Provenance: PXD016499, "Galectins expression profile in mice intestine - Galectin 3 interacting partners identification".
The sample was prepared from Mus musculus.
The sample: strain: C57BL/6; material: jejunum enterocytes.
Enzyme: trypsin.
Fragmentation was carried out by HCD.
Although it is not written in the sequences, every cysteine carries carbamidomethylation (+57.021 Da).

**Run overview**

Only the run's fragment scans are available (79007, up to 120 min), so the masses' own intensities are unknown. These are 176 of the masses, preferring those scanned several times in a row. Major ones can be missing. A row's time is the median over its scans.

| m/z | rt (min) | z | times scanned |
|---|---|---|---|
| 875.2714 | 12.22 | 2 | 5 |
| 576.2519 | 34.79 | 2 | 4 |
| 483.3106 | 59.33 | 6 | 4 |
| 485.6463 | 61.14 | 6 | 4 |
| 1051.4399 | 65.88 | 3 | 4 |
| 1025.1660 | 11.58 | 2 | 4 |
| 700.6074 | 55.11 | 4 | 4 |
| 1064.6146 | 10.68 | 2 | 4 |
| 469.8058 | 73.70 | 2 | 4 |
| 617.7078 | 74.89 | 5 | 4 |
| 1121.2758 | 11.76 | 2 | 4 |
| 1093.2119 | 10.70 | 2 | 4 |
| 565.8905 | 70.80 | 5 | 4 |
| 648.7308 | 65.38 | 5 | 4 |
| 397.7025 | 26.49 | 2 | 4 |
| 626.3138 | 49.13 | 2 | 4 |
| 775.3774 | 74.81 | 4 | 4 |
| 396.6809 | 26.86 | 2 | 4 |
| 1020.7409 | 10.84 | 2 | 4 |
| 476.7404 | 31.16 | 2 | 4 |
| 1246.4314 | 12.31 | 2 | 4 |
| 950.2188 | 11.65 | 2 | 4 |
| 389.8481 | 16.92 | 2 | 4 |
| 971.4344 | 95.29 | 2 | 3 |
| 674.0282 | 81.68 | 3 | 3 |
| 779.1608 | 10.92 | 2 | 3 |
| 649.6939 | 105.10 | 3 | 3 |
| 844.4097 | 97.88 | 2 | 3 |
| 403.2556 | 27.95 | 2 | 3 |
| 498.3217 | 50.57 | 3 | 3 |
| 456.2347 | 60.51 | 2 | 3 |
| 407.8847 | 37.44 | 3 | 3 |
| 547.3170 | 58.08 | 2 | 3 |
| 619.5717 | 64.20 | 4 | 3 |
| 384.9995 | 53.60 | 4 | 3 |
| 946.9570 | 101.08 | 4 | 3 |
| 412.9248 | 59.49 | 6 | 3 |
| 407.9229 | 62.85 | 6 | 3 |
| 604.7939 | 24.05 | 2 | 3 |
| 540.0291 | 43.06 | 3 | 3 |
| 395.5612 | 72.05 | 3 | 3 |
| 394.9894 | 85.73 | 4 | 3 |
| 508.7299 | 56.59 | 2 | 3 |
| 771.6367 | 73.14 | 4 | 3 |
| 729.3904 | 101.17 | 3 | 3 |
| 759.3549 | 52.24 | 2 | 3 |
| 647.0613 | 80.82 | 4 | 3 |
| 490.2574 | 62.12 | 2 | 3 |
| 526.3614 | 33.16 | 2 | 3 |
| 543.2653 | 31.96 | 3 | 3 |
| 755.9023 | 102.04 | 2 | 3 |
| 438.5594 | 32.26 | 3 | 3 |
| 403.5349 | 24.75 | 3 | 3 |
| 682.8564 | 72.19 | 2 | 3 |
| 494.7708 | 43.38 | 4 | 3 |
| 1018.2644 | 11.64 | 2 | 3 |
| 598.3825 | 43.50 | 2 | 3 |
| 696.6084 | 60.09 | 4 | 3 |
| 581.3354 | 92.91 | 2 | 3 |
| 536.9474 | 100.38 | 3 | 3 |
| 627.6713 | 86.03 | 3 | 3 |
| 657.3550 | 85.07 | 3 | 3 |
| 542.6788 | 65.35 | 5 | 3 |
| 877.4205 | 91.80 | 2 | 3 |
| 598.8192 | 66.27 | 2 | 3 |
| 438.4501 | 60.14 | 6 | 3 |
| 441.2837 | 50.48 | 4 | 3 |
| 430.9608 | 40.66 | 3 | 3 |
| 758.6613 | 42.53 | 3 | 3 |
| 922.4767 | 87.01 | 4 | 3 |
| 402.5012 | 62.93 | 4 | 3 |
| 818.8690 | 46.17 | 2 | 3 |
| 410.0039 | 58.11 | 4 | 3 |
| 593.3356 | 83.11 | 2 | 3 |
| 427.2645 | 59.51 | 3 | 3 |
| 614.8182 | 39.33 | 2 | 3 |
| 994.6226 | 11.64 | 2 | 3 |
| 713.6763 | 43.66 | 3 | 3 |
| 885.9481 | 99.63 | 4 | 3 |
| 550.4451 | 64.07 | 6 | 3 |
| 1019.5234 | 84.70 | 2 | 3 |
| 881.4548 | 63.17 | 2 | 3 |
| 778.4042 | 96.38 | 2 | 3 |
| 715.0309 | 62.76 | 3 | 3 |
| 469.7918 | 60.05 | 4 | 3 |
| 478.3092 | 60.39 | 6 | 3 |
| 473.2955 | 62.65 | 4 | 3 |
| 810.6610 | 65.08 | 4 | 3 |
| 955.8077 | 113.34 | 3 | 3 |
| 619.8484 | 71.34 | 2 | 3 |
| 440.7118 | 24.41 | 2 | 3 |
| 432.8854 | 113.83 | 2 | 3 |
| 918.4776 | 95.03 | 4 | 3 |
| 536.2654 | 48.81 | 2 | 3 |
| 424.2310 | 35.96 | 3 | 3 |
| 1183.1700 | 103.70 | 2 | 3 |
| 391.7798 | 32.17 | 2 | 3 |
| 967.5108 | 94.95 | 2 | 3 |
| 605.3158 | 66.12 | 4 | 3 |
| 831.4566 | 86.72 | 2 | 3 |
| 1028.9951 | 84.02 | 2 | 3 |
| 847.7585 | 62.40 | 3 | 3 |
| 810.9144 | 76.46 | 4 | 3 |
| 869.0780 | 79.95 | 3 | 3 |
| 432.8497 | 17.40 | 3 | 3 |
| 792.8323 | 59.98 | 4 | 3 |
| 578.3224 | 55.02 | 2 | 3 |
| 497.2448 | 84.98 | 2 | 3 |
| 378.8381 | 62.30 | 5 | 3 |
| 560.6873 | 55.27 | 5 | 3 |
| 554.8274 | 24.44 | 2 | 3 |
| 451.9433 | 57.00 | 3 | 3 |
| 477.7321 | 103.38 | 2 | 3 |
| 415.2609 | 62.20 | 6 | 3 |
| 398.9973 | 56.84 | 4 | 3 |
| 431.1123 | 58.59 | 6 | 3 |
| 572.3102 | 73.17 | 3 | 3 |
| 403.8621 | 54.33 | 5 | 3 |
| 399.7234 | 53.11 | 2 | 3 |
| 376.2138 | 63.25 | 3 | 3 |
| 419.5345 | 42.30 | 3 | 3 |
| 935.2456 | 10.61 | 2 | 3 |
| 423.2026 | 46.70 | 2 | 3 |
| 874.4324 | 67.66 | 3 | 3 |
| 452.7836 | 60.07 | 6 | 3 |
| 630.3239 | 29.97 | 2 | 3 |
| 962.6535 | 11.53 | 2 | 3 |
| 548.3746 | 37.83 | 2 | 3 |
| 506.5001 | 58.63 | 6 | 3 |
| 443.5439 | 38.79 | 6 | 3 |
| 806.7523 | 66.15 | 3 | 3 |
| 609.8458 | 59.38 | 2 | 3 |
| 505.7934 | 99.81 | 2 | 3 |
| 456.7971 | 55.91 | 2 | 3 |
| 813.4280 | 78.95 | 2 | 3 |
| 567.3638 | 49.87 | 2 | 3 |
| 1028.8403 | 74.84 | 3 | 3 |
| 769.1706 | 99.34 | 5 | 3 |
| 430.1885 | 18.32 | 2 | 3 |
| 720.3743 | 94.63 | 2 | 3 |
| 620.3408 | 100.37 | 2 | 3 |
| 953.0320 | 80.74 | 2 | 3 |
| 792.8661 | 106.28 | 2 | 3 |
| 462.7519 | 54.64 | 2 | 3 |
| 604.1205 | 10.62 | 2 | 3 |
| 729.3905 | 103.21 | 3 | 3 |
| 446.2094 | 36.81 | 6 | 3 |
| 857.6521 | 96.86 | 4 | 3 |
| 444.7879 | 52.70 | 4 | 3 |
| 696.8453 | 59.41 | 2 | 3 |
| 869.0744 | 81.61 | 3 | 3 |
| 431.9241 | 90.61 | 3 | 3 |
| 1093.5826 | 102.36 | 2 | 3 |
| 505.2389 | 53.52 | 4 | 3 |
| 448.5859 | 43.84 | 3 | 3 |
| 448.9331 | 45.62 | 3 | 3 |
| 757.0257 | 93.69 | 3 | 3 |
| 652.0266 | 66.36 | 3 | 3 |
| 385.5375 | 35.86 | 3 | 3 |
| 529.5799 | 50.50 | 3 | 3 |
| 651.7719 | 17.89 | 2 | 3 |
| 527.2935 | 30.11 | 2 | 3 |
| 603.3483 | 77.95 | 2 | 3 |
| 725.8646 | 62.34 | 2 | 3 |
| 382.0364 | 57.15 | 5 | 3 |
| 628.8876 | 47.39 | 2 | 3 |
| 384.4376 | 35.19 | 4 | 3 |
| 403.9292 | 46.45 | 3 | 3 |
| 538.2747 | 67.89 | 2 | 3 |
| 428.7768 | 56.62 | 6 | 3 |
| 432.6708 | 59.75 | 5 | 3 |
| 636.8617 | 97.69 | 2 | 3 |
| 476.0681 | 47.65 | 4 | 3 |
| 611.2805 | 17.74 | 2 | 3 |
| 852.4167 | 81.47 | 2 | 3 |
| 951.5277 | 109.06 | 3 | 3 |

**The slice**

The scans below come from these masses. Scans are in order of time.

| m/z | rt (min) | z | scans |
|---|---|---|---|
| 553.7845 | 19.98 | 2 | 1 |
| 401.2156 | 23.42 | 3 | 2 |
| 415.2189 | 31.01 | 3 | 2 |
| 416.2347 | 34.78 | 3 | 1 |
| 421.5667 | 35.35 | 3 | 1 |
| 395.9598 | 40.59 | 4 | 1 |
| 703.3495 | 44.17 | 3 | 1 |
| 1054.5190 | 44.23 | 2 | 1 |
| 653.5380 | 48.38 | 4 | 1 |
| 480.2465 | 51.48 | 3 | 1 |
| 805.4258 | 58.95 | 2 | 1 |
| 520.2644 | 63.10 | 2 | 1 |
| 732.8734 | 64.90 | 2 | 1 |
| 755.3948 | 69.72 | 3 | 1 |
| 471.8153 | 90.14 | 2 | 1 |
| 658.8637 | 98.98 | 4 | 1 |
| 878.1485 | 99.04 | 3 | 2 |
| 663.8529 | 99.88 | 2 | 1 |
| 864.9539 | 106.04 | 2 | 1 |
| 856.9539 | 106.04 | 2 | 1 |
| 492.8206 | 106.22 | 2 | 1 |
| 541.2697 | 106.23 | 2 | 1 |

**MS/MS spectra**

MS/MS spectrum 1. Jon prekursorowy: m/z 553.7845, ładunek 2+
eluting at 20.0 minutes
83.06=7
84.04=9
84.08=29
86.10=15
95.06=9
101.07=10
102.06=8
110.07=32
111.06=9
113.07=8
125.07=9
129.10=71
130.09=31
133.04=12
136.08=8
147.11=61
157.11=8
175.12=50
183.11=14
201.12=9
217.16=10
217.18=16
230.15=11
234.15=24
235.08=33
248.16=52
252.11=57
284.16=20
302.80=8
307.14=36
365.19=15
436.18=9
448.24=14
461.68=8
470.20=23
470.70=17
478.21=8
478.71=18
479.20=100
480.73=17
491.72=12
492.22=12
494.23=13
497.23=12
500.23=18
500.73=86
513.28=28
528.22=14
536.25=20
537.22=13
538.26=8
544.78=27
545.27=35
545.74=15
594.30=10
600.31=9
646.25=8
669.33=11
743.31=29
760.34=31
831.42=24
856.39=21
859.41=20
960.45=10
Fragment assignments: y1 147.11 | y2 248.16 | y5 594.30 | b4 513.28 | b5 600.31 | b6 760.34 | b7 859.41 | b8 960.45 | b8^2+ 480.73 | y1-H2O 129.10 | y1-NH3 130.09 | y2-H2O 230.15 | b6-NH3 743.31 | precursor-H2O^2+ 544.78 | precursor-NH3^2+ 545.27 | Q-NH3 immonium 84.04 | K-NH3 immonium 84.08 | L/I immonium 86.10 | Q immonium 101.07 | C(cam) immonium 133.04
Proposed sequence: RQLDSCVTK [secure]

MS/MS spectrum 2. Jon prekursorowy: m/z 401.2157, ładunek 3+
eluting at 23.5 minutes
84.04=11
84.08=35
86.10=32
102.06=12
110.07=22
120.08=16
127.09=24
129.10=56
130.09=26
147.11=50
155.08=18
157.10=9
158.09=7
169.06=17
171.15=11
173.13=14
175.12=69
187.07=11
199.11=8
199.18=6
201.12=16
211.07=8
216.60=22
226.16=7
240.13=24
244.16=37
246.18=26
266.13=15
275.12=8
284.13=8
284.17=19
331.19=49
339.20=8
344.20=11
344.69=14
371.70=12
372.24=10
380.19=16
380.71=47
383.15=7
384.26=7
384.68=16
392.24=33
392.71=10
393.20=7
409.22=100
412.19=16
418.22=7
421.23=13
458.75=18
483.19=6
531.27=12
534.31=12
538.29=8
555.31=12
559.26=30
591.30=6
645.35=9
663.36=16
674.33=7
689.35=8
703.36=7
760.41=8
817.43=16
Fragment assignments: y1 147.11 | y2 284.17 | y3 421.23 | y4 534.31 | y5 663.36 | y6 760.41 | y6^2+ 380.71 | y7 817.43 | y7^2+ 409.22 | y8^2+ 458.75 | b2 187.07 | y1-H2O 129.10 | y1-NH3 130.09 | y5-H2O 645.35 | y6-H2O^2+ 371.70 | b2-H2O 169.06 | a1 102.06 | GPE internal 284.13 | ELH internal 380.19 | E-H2O immonium 84.04 | K-NH3 immonium 84.08 | L/I immonium 86.10 | H immonium 110.07
Proposed sequence: EGVVGPELHHK [secure]

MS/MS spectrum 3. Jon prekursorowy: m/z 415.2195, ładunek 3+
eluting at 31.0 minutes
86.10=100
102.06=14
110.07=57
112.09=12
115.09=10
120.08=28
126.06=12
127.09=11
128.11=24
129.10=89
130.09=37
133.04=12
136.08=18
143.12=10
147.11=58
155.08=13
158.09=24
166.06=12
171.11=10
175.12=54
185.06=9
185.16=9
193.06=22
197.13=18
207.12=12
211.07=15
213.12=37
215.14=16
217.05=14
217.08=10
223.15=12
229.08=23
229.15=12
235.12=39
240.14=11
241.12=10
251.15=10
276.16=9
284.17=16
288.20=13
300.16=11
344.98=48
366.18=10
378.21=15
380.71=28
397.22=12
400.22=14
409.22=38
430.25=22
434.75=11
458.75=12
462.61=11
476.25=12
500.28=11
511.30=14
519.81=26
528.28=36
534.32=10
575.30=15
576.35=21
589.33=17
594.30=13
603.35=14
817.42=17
Against scan 2, this peptide measures about 42.01 Da heavier. The peaks in common include scan 2's y1, y2, y4, y6^2+, y7^2+ and y8^2+. Shifted by that mass: scan 2's b2 to 229.08.
Fragment assignments: y1 147.11 | y2 284.17 | y4 534.32 | y6^2+ 380.71 | y7^2+ 409.22 | y8^2+ 458.75 | b2 229.08 | y1-H2O 129.10 | y1-NH3 130.09 | y7-H2O^2+ 400.22 | b2-H2O 211.07 | a3 300.16 | L/I immonium 86.10 | E immonium 102.06 | H immonium 110.07
Proposed sequence: (ac)-EGVVGPELHHK [favoured]

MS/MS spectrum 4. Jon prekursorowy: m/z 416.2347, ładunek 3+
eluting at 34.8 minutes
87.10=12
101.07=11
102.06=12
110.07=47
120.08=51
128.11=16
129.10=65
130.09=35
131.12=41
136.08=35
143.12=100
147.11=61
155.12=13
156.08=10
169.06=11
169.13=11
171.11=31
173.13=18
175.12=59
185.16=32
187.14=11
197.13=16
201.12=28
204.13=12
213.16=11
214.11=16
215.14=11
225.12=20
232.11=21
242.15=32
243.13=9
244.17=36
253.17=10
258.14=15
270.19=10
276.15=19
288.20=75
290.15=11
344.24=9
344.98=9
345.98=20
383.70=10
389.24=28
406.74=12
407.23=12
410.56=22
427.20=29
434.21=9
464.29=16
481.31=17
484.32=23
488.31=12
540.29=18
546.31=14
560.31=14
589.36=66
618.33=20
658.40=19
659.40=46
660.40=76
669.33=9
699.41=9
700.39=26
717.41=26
Fragment assignments: nothing assigned
Proposed sequence: none found

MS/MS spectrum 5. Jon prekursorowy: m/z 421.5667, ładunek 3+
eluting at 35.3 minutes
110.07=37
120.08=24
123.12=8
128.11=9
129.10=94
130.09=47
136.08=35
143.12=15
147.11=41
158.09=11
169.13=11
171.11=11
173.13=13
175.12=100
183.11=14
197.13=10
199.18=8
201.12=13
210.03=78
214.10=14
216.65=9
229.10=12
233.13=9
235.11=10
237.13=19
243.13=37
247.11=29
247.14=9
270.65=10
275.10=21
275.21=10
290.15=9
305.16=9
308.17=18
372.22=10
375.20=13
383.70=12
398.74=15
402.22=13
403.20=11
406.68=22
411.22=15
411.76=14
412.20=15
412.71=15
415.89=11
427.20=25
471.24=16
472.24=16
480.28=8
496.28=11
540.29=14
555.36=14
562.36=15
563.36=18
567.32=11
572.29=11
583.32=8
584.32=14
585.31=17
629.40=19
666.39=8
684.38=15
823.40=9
Fragment assignments: nothing assigned
Proposed sequence: unidentified

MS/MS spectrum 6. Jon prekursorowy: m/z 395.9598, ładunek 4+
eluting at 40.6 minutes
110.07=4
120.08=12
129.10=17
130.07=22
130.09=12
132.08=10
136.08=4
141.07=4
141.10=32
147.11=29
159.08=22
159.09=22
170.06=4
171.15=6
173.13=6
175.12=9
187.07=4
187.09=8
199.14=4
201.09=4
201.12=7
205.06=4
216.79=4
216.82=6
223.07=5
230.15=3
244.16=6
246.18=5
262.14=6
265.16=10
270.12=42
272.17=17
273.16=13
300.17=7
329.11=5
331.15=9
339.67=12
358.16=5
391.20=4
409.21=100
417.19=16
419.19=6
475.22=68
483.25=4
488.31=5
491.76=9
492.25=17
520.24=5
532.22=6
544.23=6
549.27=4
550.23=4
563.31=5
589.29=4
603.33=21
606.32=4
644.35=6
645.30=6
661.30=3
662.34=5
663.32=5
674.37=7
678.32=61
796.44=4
Fragment assignments: y1 175.12 | y6 796.44 | y7^2+ 491.76 | b2 199.14 | y7-NH3^2+ 483.25 | a2 171.15 | H immonium 110.07 | W immonium 159.09
Proposed sequence: VVAEEAWENHLKR [probable]

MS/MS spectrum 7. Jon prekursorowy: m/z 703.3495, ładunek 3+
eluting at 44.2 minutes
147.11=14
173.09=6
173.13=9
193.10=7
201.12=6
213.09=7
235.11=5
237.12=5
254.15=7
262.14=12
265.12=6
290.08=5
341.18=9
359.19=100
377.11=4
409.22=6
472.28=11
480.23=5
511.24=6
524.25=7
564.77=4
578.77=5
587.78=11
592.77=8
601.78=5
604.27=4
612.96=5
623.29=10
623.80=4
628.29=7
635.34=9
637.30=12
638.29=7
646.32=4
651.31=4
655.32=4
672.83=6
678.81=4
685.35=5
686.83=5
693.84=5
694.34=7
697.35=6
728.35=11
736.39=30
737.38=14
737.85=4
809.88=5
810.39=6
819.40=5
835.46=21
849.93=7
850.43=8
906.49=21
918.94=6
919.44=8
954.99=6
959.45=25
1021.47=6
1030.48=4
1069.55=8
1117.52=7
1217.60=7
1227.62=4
Fragment assignments: y1 147.11 | y2 262.14 | y3 359.19 | y4 472.28 | y5 635.34 | y6 736.39 | y7 835.46 | y8 906.49 | y9 1069.55 | y11 1227.62 | y16^2+ 918.94 | y16^3+ 612.96 | b2 173.09 | b4 409.22 | b5 524.25 | b6 638.29 | b11^2+ 601.78 | b12^2+ 637.30 | b13^2+ 686.83 | y3-H2O 341.18 | b3-H2O 254.15 | b10-H2O 1021.47 | b10-H2O^2+ 511.24 | b11-H2O^2+ 592.77 | b12-H2O^2+ 628.29 | b14-H2O^2+ 728.35 | b15-H2O^2+ 809.88 | precursor-H2O^3+ 697.35 | TV-CO internal 173.13 | TV internal 201.12 | PD internal 213.09 | YA internal 235.11 | TY-CO internal 237.12 | TY internal 265.12 | b15-H2O^2+ isotope 810.39 | y16^2+ isotope 919.44
Proposed sequence: ATVHDNKDGTYAVTYIPDK [secure]

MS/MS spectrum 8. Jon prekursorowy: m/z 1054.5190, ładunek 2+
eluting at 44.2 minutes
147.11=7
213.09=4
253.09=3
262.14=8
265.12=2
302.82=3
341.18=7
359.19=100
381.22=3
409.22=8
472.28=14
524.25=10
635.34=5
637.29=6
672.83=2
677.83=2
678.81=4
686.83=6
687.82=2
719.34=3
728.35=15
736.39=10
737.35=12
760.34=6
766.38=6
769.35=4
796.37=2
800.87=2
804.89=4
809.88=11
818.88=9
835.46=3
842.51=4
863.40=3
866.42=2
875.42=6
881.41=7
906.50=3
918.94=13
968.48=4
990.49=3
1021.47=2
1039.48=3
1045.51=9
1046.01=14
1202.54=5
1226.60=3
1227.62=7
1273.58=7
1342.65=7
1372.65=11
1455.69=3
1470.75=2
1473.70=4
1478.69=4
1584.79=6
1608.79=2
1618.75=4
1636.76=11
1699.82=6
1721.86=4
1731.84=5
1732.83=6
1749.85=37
The same neutral mass as scan 7, in a different charge state and at about the same time. Recurring here: that scan's y3, y4, y5, y6, y7, y8, y11 and y16^2+.
Fragment assignments: y1 147.11 | y2 262.14 | y3 359.19 | y4 472.28 | y5 635.34 | y6 736.39 | y7 835.46 | y8 906.50 | y11 1227.62 | y12 1342.65 | y13 1470.75 | y14 1584.79 | y15 1699.82 | y16^2+ 918.94 | y17^2+ 968.48 | b4 409.22 | b5 524.25 | b7 766.38 | b8 881.41 | b10 1039.48 | b11 1202.54 | b12 1273.58 | b12^2+ 637.29 | b13 1372.65 | b13^2+ 686.83 | b14 1473.70 | b14^2+ 737.35 | b15 1636.76 | b15^2+ 818.88 | b16 1749.85 | b16^2+ 875.42 | y3-H2O 341.18 | b8-H2O 863.40 | b10-H2O 1021.47 | b13-H2O^2+ 677.83 | b14-H2O 1455.69 | b14-H2O^2+ 728.35 | b15-H2O 1618.75 | b15-H2O^2+ 809.88 | b16-H2O 1731.84 | b16-NH3 1732.83 | b16-H2O^2+ 866.42 | a4 381.22 | a16 1721.86 | precursor-H2O^2+ 1045.51 | precursor-NH3^2+ 1046.01 | PD internal 213.09 | HD internal 253.09 | TY internal 265.12
Proposed sequence: ATVHDNKDGTYAVTYIPDK [secure]

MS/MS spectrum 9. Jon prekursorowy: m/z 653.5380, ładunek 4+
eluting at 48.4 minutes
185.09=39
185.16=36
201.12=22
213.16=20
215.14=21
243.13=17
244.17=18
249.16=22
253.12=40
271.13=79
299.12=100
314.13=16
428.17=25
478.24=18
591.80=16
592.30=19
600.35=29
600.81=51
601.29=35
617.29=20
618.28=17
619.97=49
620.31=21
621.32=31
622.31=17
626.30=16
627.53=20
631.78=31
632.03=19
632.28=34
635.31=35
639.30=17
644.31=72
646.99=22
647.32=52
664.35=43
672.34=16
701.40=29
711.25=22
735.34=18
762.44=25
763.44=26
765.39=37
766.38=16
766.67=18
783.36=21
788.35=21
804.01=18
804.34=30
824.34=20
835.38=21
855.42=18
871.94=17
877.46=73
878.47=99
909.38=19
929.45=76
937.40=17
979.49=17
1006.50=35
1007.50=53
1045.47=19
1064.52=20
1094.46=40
Fragment assignments: y4 478.24 | y6 664.35 | y7 765.39 | y20^3+ 766.67 | y22^4+ 631.78 | b2 185.09 | b3 314.13 | y6-NH3 647.32 | y22^4+ isotope 632.03 | y22^4+ 2nd isotope 632.28
Proposed sequence: SPENSGSHFCYLTDNHTSVVGM(ox)R [uncertain]

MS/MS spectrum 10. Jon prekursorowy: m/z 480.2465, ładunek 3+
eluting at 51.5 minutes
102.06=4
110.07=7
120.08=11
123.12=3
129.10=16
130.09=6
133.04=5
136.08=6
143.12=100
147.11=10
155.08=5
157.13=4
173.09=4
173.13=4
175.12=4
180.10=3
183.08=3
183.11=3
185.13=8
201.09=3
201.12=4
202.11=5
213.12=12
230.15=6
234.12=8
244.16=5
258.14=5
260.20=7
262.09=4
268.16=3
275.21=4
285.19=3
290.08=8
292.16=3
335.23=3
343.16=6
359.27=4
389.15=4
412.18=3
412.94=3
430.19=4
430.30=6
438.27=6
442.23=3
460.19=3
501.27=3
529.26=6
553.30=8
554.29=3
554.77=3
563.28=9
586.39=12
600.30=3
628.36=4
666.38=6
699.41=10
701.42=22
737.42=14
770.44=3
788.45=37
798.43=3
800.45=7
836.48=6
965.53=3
Fragment assignments: y1 147.11 | y2 275.21 | y3 438.27 | y4 553.30 | y5 666.38 | y6 737.42 | y7 836.48 | y8 965.53 | y9^2+ 563.28 | b2 201.09 | y1-H2O 129.10 | y1-NH3 130.09 | y9-NH3^2+ 554.77 | b2-H2O 183.08 | a1 102.06 | a2 173.09 | C(cam) immonium 133.04 | Y immonium 136.08
Proposed sequence: EAICEVALDYKK [secure]

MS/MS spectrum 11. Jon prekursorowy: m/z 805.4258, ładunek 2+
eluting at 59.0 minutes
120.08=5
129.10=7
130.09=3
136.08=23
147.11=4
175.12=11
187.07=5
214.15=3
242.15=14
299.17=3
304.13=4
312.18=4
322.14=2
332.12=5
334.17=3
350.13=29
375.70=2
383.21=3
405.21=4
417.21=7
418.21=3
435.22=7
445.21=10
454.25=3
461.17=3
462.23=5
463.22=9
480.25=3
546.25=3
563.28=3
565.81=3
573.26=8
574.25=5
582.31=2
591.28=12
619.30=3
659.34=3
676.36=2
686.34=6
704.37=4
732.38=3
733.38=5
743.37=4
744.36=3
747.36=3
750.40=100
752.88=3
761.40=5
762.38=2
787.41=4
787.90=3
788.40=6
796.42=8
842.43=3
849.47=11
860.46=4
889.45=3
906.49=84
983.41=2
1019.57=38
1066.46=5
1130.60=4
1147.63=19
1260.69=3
Fragment assignments: y1 175.12 | y2 312.18 | y3 383.21 | y4 454.25 | y5 582.31 | y7 750.40 | y7^2+ 375.70 | y8 849.47 | y9 906.49 | y10 1019.57 | y11 1147.63 | b2 187.07 | b3 350.13 | b4 463.22 | b5 591.28 | b6 704.37 | b8 860.46 | y11-NH3 1130.60 | y11-NH3^2+ 565.81 | y14-NH3^2+ 732.38 | b3-H2O 332.12 | b4-H2O 445.21 | b5-H2O 573.26 | b5-NH3 574.25 | b6-H2O 686.34 | b7-H2O 743.37 | b7-NH3 744.36 | a3 322.14 | a4 435.22 | a5 563.28 | precursor-H2O^2+ 796.42 | LQ-CO internal 214.15 | LQ internal 242.15 | QIG internal 299.17 | GYL internal 334.17 | YLQ internal 405.21 | GYLQ internal 462.23 | Y immonium 136.08
Proposed sequence: EGYLQIGVPAQAAHR [secure]

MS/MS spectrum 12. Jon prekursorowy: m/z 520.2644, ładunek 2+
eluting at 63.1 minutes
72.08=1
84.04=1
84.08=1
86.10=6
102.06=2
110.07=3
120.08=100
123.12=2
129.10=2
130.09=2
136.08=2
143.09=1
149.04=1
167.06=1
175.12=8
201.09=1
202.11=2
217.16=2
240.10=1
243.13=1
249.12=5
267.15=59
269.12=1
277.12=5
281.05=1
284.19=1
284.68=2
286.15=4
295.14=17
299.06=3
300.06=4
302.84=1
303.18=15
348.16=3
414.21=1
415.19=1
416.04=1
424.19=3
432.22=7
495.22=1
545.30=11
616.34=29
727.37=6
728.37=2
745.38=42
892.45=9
Fragment assignments: y1 175.12 | y2 303.18 | y3 432.22 | y4 545.30 | y5 616.34 | y6 745.38 | y7 892.45 | b2 295.14 | b3 424.19 | b4 495.22 | y2-NH3 286.15 | y3-H2O 414.21 | y3-NH3 415.19 | y6-H2O 727.37 | a2 267.15 | EA internal 201.09 | LE internal 243.13 | FE-CO internal 249.12 | FE internal 277.12 | FEA internal 348.16 | E-H2O immonium 84.04 | L/I immonium 86.10 | E immonium 102.06 | F immonium 120.08
Proposed sequence: FFEALEQR [secure]

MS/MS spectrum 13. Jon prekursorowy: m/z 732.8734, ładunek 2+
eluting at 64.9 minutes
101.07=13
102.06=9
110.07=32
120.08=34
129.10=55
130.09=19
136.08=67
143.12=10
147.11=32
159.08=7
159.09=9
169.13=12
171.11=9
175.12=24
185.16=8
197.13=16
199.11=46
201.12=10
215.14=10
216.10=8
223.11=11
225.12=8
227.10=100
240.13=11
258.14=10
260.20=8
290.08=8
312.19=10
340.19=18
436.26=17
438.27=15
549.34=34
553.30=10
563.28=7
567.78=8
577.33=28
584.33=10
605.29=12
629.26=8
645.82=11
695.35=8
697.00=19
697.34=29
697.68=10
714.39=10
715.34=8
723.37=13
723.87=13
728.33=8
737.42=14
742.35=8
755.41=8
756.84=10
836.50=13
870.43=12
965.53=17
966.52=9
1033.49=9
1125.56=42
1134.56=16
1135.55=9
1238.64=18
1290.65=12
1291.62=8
Against scan 10, the neutral mass is about 26.01 Da heavier. Recurring here: scan 10's y1, y3, y4, y6, y8 and y9^2+. Shifted by that mass: that scan's b2 to 227.10.
Fragment assignments: y1 147.11 | y3 438.27 | y4 553.30 | y6 737.42 | y8 965.53 | y9 1125.56 | y9^2+ 563.28 | y10 1238.64 | b2 227.10 | b3 340.19 | b5 629.26 | b6 728.33 | y1-H2O 129.10 | y1-NH3 130.09 | a2 199.11 | a3 312.19 | precursor-H2O^2+ 723.87 | VA-CO internal 143.12 | VA internal 171.11 | CE internal 290.08 | E immonium 102.06 | Y immonium 136.08
Proposed sequence: (+26)-EAICEVALDYKK [probable]

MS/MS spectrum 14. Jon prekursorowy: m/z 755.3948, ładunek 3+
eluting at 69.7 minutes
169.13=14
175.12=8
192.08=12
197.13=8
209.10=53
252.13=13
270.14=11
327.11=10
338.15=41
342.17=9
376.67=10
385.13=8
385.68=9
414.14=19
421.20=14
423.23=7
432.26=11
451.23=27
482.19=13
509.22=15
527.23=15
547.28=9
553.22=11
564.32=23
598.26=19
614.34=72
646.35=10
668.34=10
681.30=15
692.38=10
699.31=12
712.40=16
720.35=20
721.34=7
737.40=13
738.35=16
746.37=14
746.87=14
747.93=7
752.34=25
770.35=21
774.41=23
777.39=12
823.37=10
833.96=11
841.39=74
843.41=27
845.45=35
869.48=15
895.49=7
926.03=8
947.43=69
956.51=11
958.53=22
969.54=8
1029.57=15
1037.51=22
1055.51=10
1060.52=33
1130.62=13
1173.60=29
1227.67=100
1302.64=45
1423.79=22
Fragment assignments: y3 432.26 | y4 547.28 | y5 646.35 | y6 774.41 | y7 845.45 | y7^2+ 423.23 | y8 958.53 | y9 1029.57 | y10 1130.62 | y11 1227.67 | y11^2+ 614.34 | y13 1423.79 | y13^2+ 712.40 | y14^2+ 747.93 | y16^2+ 833.96 | y17^2+ 869.48 | y18^2+ 926.03 | y19^2+ 969.54 | y20^3+ 692.38 | b2 327.11 | b3 414.14 | b4 527.23 | b5 598.26 | b6 699.31 | b7 770.35 | b7^2+ 385.68 | b8 841.39 | b8^2+ 421.20 | b10 1037.51 | b4-H2O 509.22 | b6-H2O 681.30 | b7-H2O 752.34 | b7-H2O^2+ 376.67 | b8-CH4SO 777.39 | b8-H2O 823.37 | PV-CO internal 169.13 | PV internal 197.13 | PTA-H2O internal 252.13 | PTA internal 270.14
Proposed sequence: (ac)-M(ox)HSLATAAPVPTALAQVDREK [secure]

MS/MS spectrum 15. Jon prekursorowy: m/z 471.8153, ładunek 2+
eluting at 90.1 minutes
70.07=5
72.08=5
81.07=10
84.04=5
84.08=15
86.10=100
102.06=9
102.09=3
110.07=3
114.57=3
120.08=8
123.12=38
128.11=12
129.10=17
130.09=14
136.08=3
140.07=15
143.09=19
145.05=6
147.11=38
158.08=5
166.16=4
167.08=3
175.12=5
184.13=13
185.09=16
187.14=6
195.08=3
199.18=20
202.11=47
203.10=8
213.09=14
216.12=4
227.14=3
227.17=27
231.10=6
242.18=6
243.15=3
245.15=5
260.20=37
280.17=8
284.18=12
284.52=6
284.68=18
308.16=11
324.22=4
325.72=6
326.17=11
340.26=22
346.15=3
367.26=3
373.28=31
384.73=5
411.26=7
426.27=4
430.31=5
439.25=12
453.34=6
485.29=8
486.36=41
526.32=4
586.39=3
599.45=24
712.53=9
Fragment assignments: y1 147.11 | y2 260.20 | y3 373.28 | y4 486.36 | y5 599.45 | y6 712.53 | b2 231.10 | y1-H2O 129.10 | y1-NH3 130.09 | y2-H2O 242.18 | b2-H2O 213.09 | b3-H2O 326.17 | b4-H2O 439.25 | a1 102.06 | a2 203.10 | LL-CO internal 199.18 | LL internal 227.17 | LLL internal 340.26 | LLLL internal 453.34 | E-H2O immonium 84.04 | K-NH3 immonium 84.08 | L/I immonium 86.10
Proposed sequence: ETLLLLLK [favoured]; or ETLILLLK [outside chance]
I/L variants: identical fragment masses.

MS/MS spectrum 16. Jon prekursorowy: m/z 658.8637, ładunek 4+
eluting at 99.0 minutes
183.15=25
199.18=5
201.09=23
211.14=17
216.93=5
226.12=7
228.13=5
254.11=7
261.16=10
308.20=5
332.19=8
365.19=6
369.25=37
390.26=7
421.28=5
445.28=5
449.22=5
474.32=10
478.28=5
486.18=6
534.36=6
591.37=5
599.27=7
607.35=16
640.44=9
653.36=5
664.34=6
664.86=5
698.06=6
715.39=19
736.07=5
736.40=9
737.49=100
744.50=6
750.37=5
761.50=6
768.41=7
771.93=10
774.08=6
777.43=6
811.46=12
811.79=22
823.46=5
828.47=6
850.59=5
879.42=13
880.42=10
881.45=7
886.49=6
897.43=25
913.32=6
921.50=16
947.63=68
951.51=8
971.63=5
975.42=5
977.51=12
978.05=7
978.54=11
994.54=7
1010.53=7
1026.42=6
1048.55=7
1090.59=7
Fragment assignments: y2 261.16 | y3 332.19 | y4 445.28 | y10^2+ 607.35 | y11^2+ 664.86 | y12^2+ 715.39 | y13^2+ 771.93 | y14^2+ 828.47 | y16^2+ 921.50 | y17^2+ 978.05 | y18^3+ 698.06 | y19^3+ 736.07 | y21^3+ 811.46 | b2 201.09 | b9 977.51 | b10 1090.59 | INH internal 365.19 | IINH internal 478.28 | y19^3+ isotope 736.40 | y21^3+ isotope 811.79 | y17^2+ isotope 978.54
Proposed sequence: AEIINHLADLLTDQREEILLANK [secure]

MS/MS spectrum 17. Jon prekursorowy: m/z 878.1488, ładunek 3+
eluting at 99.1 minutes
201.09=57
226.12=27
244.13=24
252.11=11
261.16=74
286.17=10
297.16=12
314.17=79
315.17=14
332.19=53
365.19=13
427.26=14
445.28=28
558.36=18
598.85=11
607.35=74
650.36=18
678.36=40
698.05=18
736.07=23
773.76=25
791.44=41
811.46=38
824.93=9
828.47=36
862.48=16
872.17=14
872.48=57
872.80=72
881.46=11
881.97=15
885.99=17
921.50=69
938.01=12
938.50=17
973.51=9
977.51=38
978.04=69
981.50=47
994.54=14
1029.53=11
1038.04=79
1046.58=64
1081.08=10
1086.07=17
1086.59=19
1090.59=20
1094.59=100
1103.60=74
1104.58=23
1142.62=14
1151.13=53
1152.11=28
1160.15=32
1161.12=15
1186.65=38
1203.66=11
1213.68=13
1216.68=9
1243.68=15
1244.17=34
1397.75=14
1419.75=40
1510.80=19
Same neutral mass as scan 16, at another charge and at about the same time. Recurring here: scan 16's y2, y3, y4, y10^2+, y14^2+, y16^2+, y17^2+ and y21^3+.
Fragment assignments: y2 261.16 | y3 332.19 | y4 445.28 | y5 558.36 | y10 1213.68 | y10^2+ 607.35 | y14^2+ 828.47 | y15^2+ 885.99 | y16^2+ 921.50 | y17^2+ 978.04 | y18^2+ 1046.58 | y19^2+ 1103.60 | y20^2+ 1160.15 | y20^3+ 773.76 | y21^2+ 1216.68 | y21^3+ 811.46 | b2 201.09 | b3 314.17 | b4 427.26 | b6 678.36 | b7 791.44 | b8 862.48 | b9 977.51 | b10 1090.59 | b11 1203.66 | b13 1419.75 | b17^2+ 981.50 | b18^2+ 1038.04 | b19^2+ 1094.59 | b20^2+ 1151.13 | b21^2+ 1186.65 | b22^2+ 1243.68 | y2-NH3 244.13 | y3-NH3 315.17 | b18-NH3^2+ 1029.53 | b19-NH3^2+ 1086.07 | b20-NH3^2+ 1142.62 | a3 286.17 | a6 650.36 | precursor-NH3^3+ 872.48 | NH internal 252.11 | INH internal 365.19
Proposed sequence: AEIINHLADLLTDQREEILLANK [secure]

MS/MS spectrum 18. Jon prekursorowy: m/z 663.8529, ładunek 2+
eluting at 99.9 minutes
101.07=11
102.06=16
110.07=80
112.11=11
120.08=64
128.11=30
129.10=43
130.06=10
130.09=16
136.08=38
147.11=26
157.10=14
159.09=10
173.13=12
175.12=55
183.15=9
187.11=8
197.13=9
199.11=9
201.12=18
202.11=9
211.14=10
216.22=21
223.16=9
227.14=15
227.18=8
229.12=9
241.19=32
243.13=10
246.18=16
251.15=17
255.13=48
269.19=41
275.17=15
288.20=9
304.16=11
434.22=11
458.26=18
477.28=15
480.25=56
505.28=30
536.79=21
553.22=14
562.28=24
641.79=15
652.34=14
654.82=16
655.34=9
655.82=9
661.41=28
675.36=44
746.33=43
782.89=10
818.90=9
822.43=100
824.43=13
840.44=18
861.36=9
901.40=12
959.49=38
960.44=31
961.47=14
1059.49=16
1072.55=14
Fragment assignments: y1 175.12 | y3 434.22 | y4 562.28 | y5 675.36 | y6 822.43 | y7 959.49 | y7^2+ 480.25 | y8^2+ 536.79 | b2 255.13 | b4 505.28 | a1 112.11 | a2 227.14 | a4 477.28 | precursor-NH3^2+ 655.34 | DL-CO internal 201.12 | LH-CO internal 223.16 | DL internal 229.12 | LH internal 251.15 | Q immonium 101.07 | H immonium 110.07 | F immonium 120.08
Proposed sequence: (+26)-IDLHFLQQMR [probable]

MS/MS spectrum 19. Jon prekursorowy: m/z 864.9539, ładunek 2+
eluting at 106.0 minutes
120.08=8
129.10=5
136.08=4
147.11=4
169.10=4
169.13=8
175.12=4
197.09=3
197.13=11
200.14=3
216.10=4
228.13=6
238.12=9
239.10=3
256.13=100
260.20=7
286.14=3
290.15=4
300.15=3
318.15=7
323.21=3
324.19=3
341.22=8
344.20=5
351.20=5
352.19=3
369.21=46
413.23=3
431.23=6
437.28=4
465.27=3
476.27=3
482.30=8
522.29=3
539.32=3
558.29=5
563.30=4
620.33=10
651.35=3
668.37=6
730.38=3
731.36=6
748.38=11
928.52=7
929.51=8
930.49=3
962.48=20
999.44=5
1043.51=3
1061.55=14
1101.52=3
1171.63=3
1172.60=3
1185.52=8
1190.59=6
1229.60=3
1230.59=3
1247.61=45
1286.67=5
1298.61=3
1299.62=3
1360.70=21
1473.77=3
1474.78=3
Fragment assignments: y1 147.11 | y2 260.20 | y4 476.27 | y5 563.30 | y6 620.33 | y7 748.38 | y9 962.48 | y10 1061.55 | y11 1190.59 | y12 1247.61 | y13 1360.70 | y14 1473.77 | b2 256.13 | b3 369.21 | b4 482.30 | b5 539.32 | b6 668.37 | y1-H2O 129.10 | y7-H2O 730.38 | y7-NH3 731.36 | y12-H2O 1229.60 | y12-NH3 1230.59 | b2-H2O 238.12 | b2-NH3 239.10 | b3-H2O 351.20 | b3-NH3 352.19 | b4-NH3 465.27 | b5-NH3 522.29 | a2 228.13 | a3 341.22 | GEV internal 286.14 | IGE internal 300.15 | y14 isotope 1474.78
Proposed sequence: (ac)-VNIIGEVVDQGSTDLK [uncertain]

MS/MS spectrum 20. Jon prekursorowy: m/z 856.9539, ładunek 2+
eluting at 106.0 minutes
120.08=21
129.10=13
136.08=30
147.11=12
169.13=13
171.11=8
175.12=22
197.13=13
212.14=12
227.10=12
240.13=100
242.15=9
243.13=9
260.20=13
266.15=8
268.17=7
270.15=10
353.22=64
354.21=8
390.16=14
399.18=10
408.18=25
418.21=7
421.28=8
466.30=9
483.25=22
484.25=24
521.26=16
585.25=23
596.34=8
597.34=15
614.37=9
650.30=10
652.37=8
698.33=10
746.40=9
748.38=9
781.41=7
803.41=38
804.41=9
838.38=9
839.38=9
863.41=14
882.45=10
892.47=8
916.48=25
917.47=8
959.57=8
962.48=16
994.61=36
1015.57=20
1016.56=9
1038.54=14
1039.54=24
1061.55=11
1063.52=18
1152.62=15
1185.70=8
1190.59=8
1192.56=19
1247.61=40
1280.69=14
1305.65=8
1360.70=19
Fragment assignments: y1 147.11 | y2 260.20 | y7 748.38 | y8 863.41 | y9 962.48 | y10 1061.55 | y11 1190.59 | y12 1247.61 | y13 1360.70 | b2 240.13 | b3 353.22 | b4 466.30 | b6 652.37 | y1-H2O 129.10 | a2 212.14
Proposed sequence: (+26)-VNIIGEVVDQGSTDLK [probable]

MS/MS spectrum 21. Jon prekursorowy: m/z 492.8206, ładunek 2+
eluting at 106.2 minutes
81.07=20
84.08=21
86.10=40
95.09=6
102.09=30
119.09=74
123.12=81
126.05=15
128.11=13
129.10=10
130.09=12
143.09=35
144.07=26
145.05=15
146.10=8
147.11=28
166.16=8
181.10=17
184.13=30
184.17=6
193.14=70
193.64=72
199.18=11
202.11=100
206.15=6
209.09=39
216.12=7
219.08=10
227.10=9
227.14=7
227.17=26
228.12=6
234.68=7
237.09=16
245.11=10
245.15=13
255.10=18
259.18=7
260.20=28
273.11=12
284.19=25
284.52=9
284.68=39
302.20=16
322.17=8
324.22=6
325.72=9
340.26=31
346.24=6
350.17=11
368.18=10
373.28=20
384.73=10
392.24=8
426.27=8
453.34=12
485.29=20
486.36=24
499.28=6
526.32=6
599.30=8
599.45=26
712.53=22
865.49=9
Fragment assignments: y1 147.11 | y2 260.20 | y3 373.28 | y4 486.36 | y5 599.45 | y6 712.53 | b2 273.11 | b4 499.28 | y1-H2O 129.10 | y1-NH3 130.09 | b2-H2O 255.10 | b3-H2O 368.18 | a1 144.07 | a2 245.11 | LLL internal 340.26 | LLLL internal 453.34 | K-NH3 immonium 84.08 | L/I immonium 86.10
Proposed sequence: (ac)-ETLLLLLK [favoured]

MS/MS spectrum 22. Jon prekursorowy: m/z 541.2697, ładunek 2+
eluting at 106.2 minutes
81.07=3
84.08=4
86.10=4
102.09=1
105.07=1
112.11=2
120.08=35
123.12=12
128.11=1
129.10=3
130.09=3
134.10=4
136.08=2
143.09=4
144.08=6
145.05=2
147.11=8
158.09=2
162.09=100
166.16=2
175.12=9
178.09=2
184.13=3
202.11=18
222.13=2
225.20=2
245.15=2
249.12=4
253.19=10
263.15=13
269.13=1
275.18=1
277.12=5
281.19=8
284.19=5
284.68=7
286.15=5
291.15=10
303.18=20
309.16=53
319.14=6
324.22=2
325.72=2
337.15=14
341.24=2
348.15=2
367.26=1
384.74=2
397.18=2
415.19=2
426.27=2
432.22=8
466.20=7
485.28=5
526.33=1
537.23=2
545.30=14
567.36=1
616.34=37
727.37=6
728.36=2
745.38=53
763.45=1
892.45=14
Compared with scan 12, the neutral mass is about 42.01 Da heavier. Recurring here: that scan's y1, y2, y3, y4, y5, y6 and y7. Moved by the same mass: that scan's b2 to 337.15, b3 to 466.20, b4 to 537.23.
Fragment assignments: y1 175.12 | y2 303.18 | y3 432.22 | y4 545.30 | y5 616.34 | y6 745.38 | y7 892.45 | b2 337.15 | b3 466.20 | b4 537.23 | y1-NH3 158.09 | y2-NH3 286.15 | y3-NH3 415.19 | y6-H2O 727.37 | y6-NH3 728.36 | b2-H2O 319.14 | a1 162.09 | a2 309.16 | FE-CO internal 249.12 | FE internal 277.12 | FEA internal 348.15 | L/I immonium 86.10 | F immonium 120.08
Proposed sequence: (ac)-FFEALEQR [probable]

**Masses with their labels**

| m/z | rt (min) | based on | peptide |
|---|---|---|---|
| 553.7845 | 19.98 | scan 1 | RQLDSCVTK |
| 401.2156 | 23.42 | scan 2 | EGVVGPELHHK |
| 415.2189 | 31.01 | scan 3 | (ac)-EGVVGPELHHK (uncertain) |
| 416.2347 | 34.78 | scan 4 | not assigned |
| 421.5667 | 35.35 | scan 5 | not assigned |
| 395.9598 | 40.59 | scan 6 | VVAEEAWENHLKR |
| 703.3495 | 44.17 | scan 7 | ATVHDNKDGTYAVTYIPDK |
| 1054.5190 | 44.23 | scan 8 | ATVHDNKDGTYAVTYIPDK |
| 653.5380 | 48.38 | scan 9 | SPENSGSHFCYLTDNHTSVVGM(ox)R (uncertain) |
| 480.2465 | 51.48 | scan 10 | EAICEVALDYKK |
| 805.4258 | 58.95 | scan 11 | EGYLQIGVPAQAAHR |
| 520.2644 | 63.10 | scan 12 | FFEALEQR |
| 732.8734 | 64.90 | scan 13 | (+26)-EAICEVALDYKK |
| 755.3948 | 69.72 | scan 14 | (ac)-M(ox)HSLATAAPVPTALAQVDREK |
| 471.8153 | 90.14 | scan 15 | ETLLLLLK (I or L uncertain) |
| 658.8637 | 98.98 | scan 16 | AEIINHLADLLTDQREEILLANK |
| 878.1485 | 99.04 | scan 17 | AEIINHLADLLTDQREEILLANK |
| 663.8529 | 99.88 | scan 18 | (+26)-IDLHFLQQMR |
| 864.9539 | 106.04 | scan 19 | (ac)-VNIIGEVVDQGSTDLK (only a guess) |
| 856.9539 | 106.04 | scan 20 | (+26)-VNIIGEVVDQGSTDLK |
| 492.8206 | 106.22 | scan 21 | (ac)-ETLLLLLK (uncertain) |
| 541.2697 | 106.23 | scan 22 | (ac)-FFEALEQR |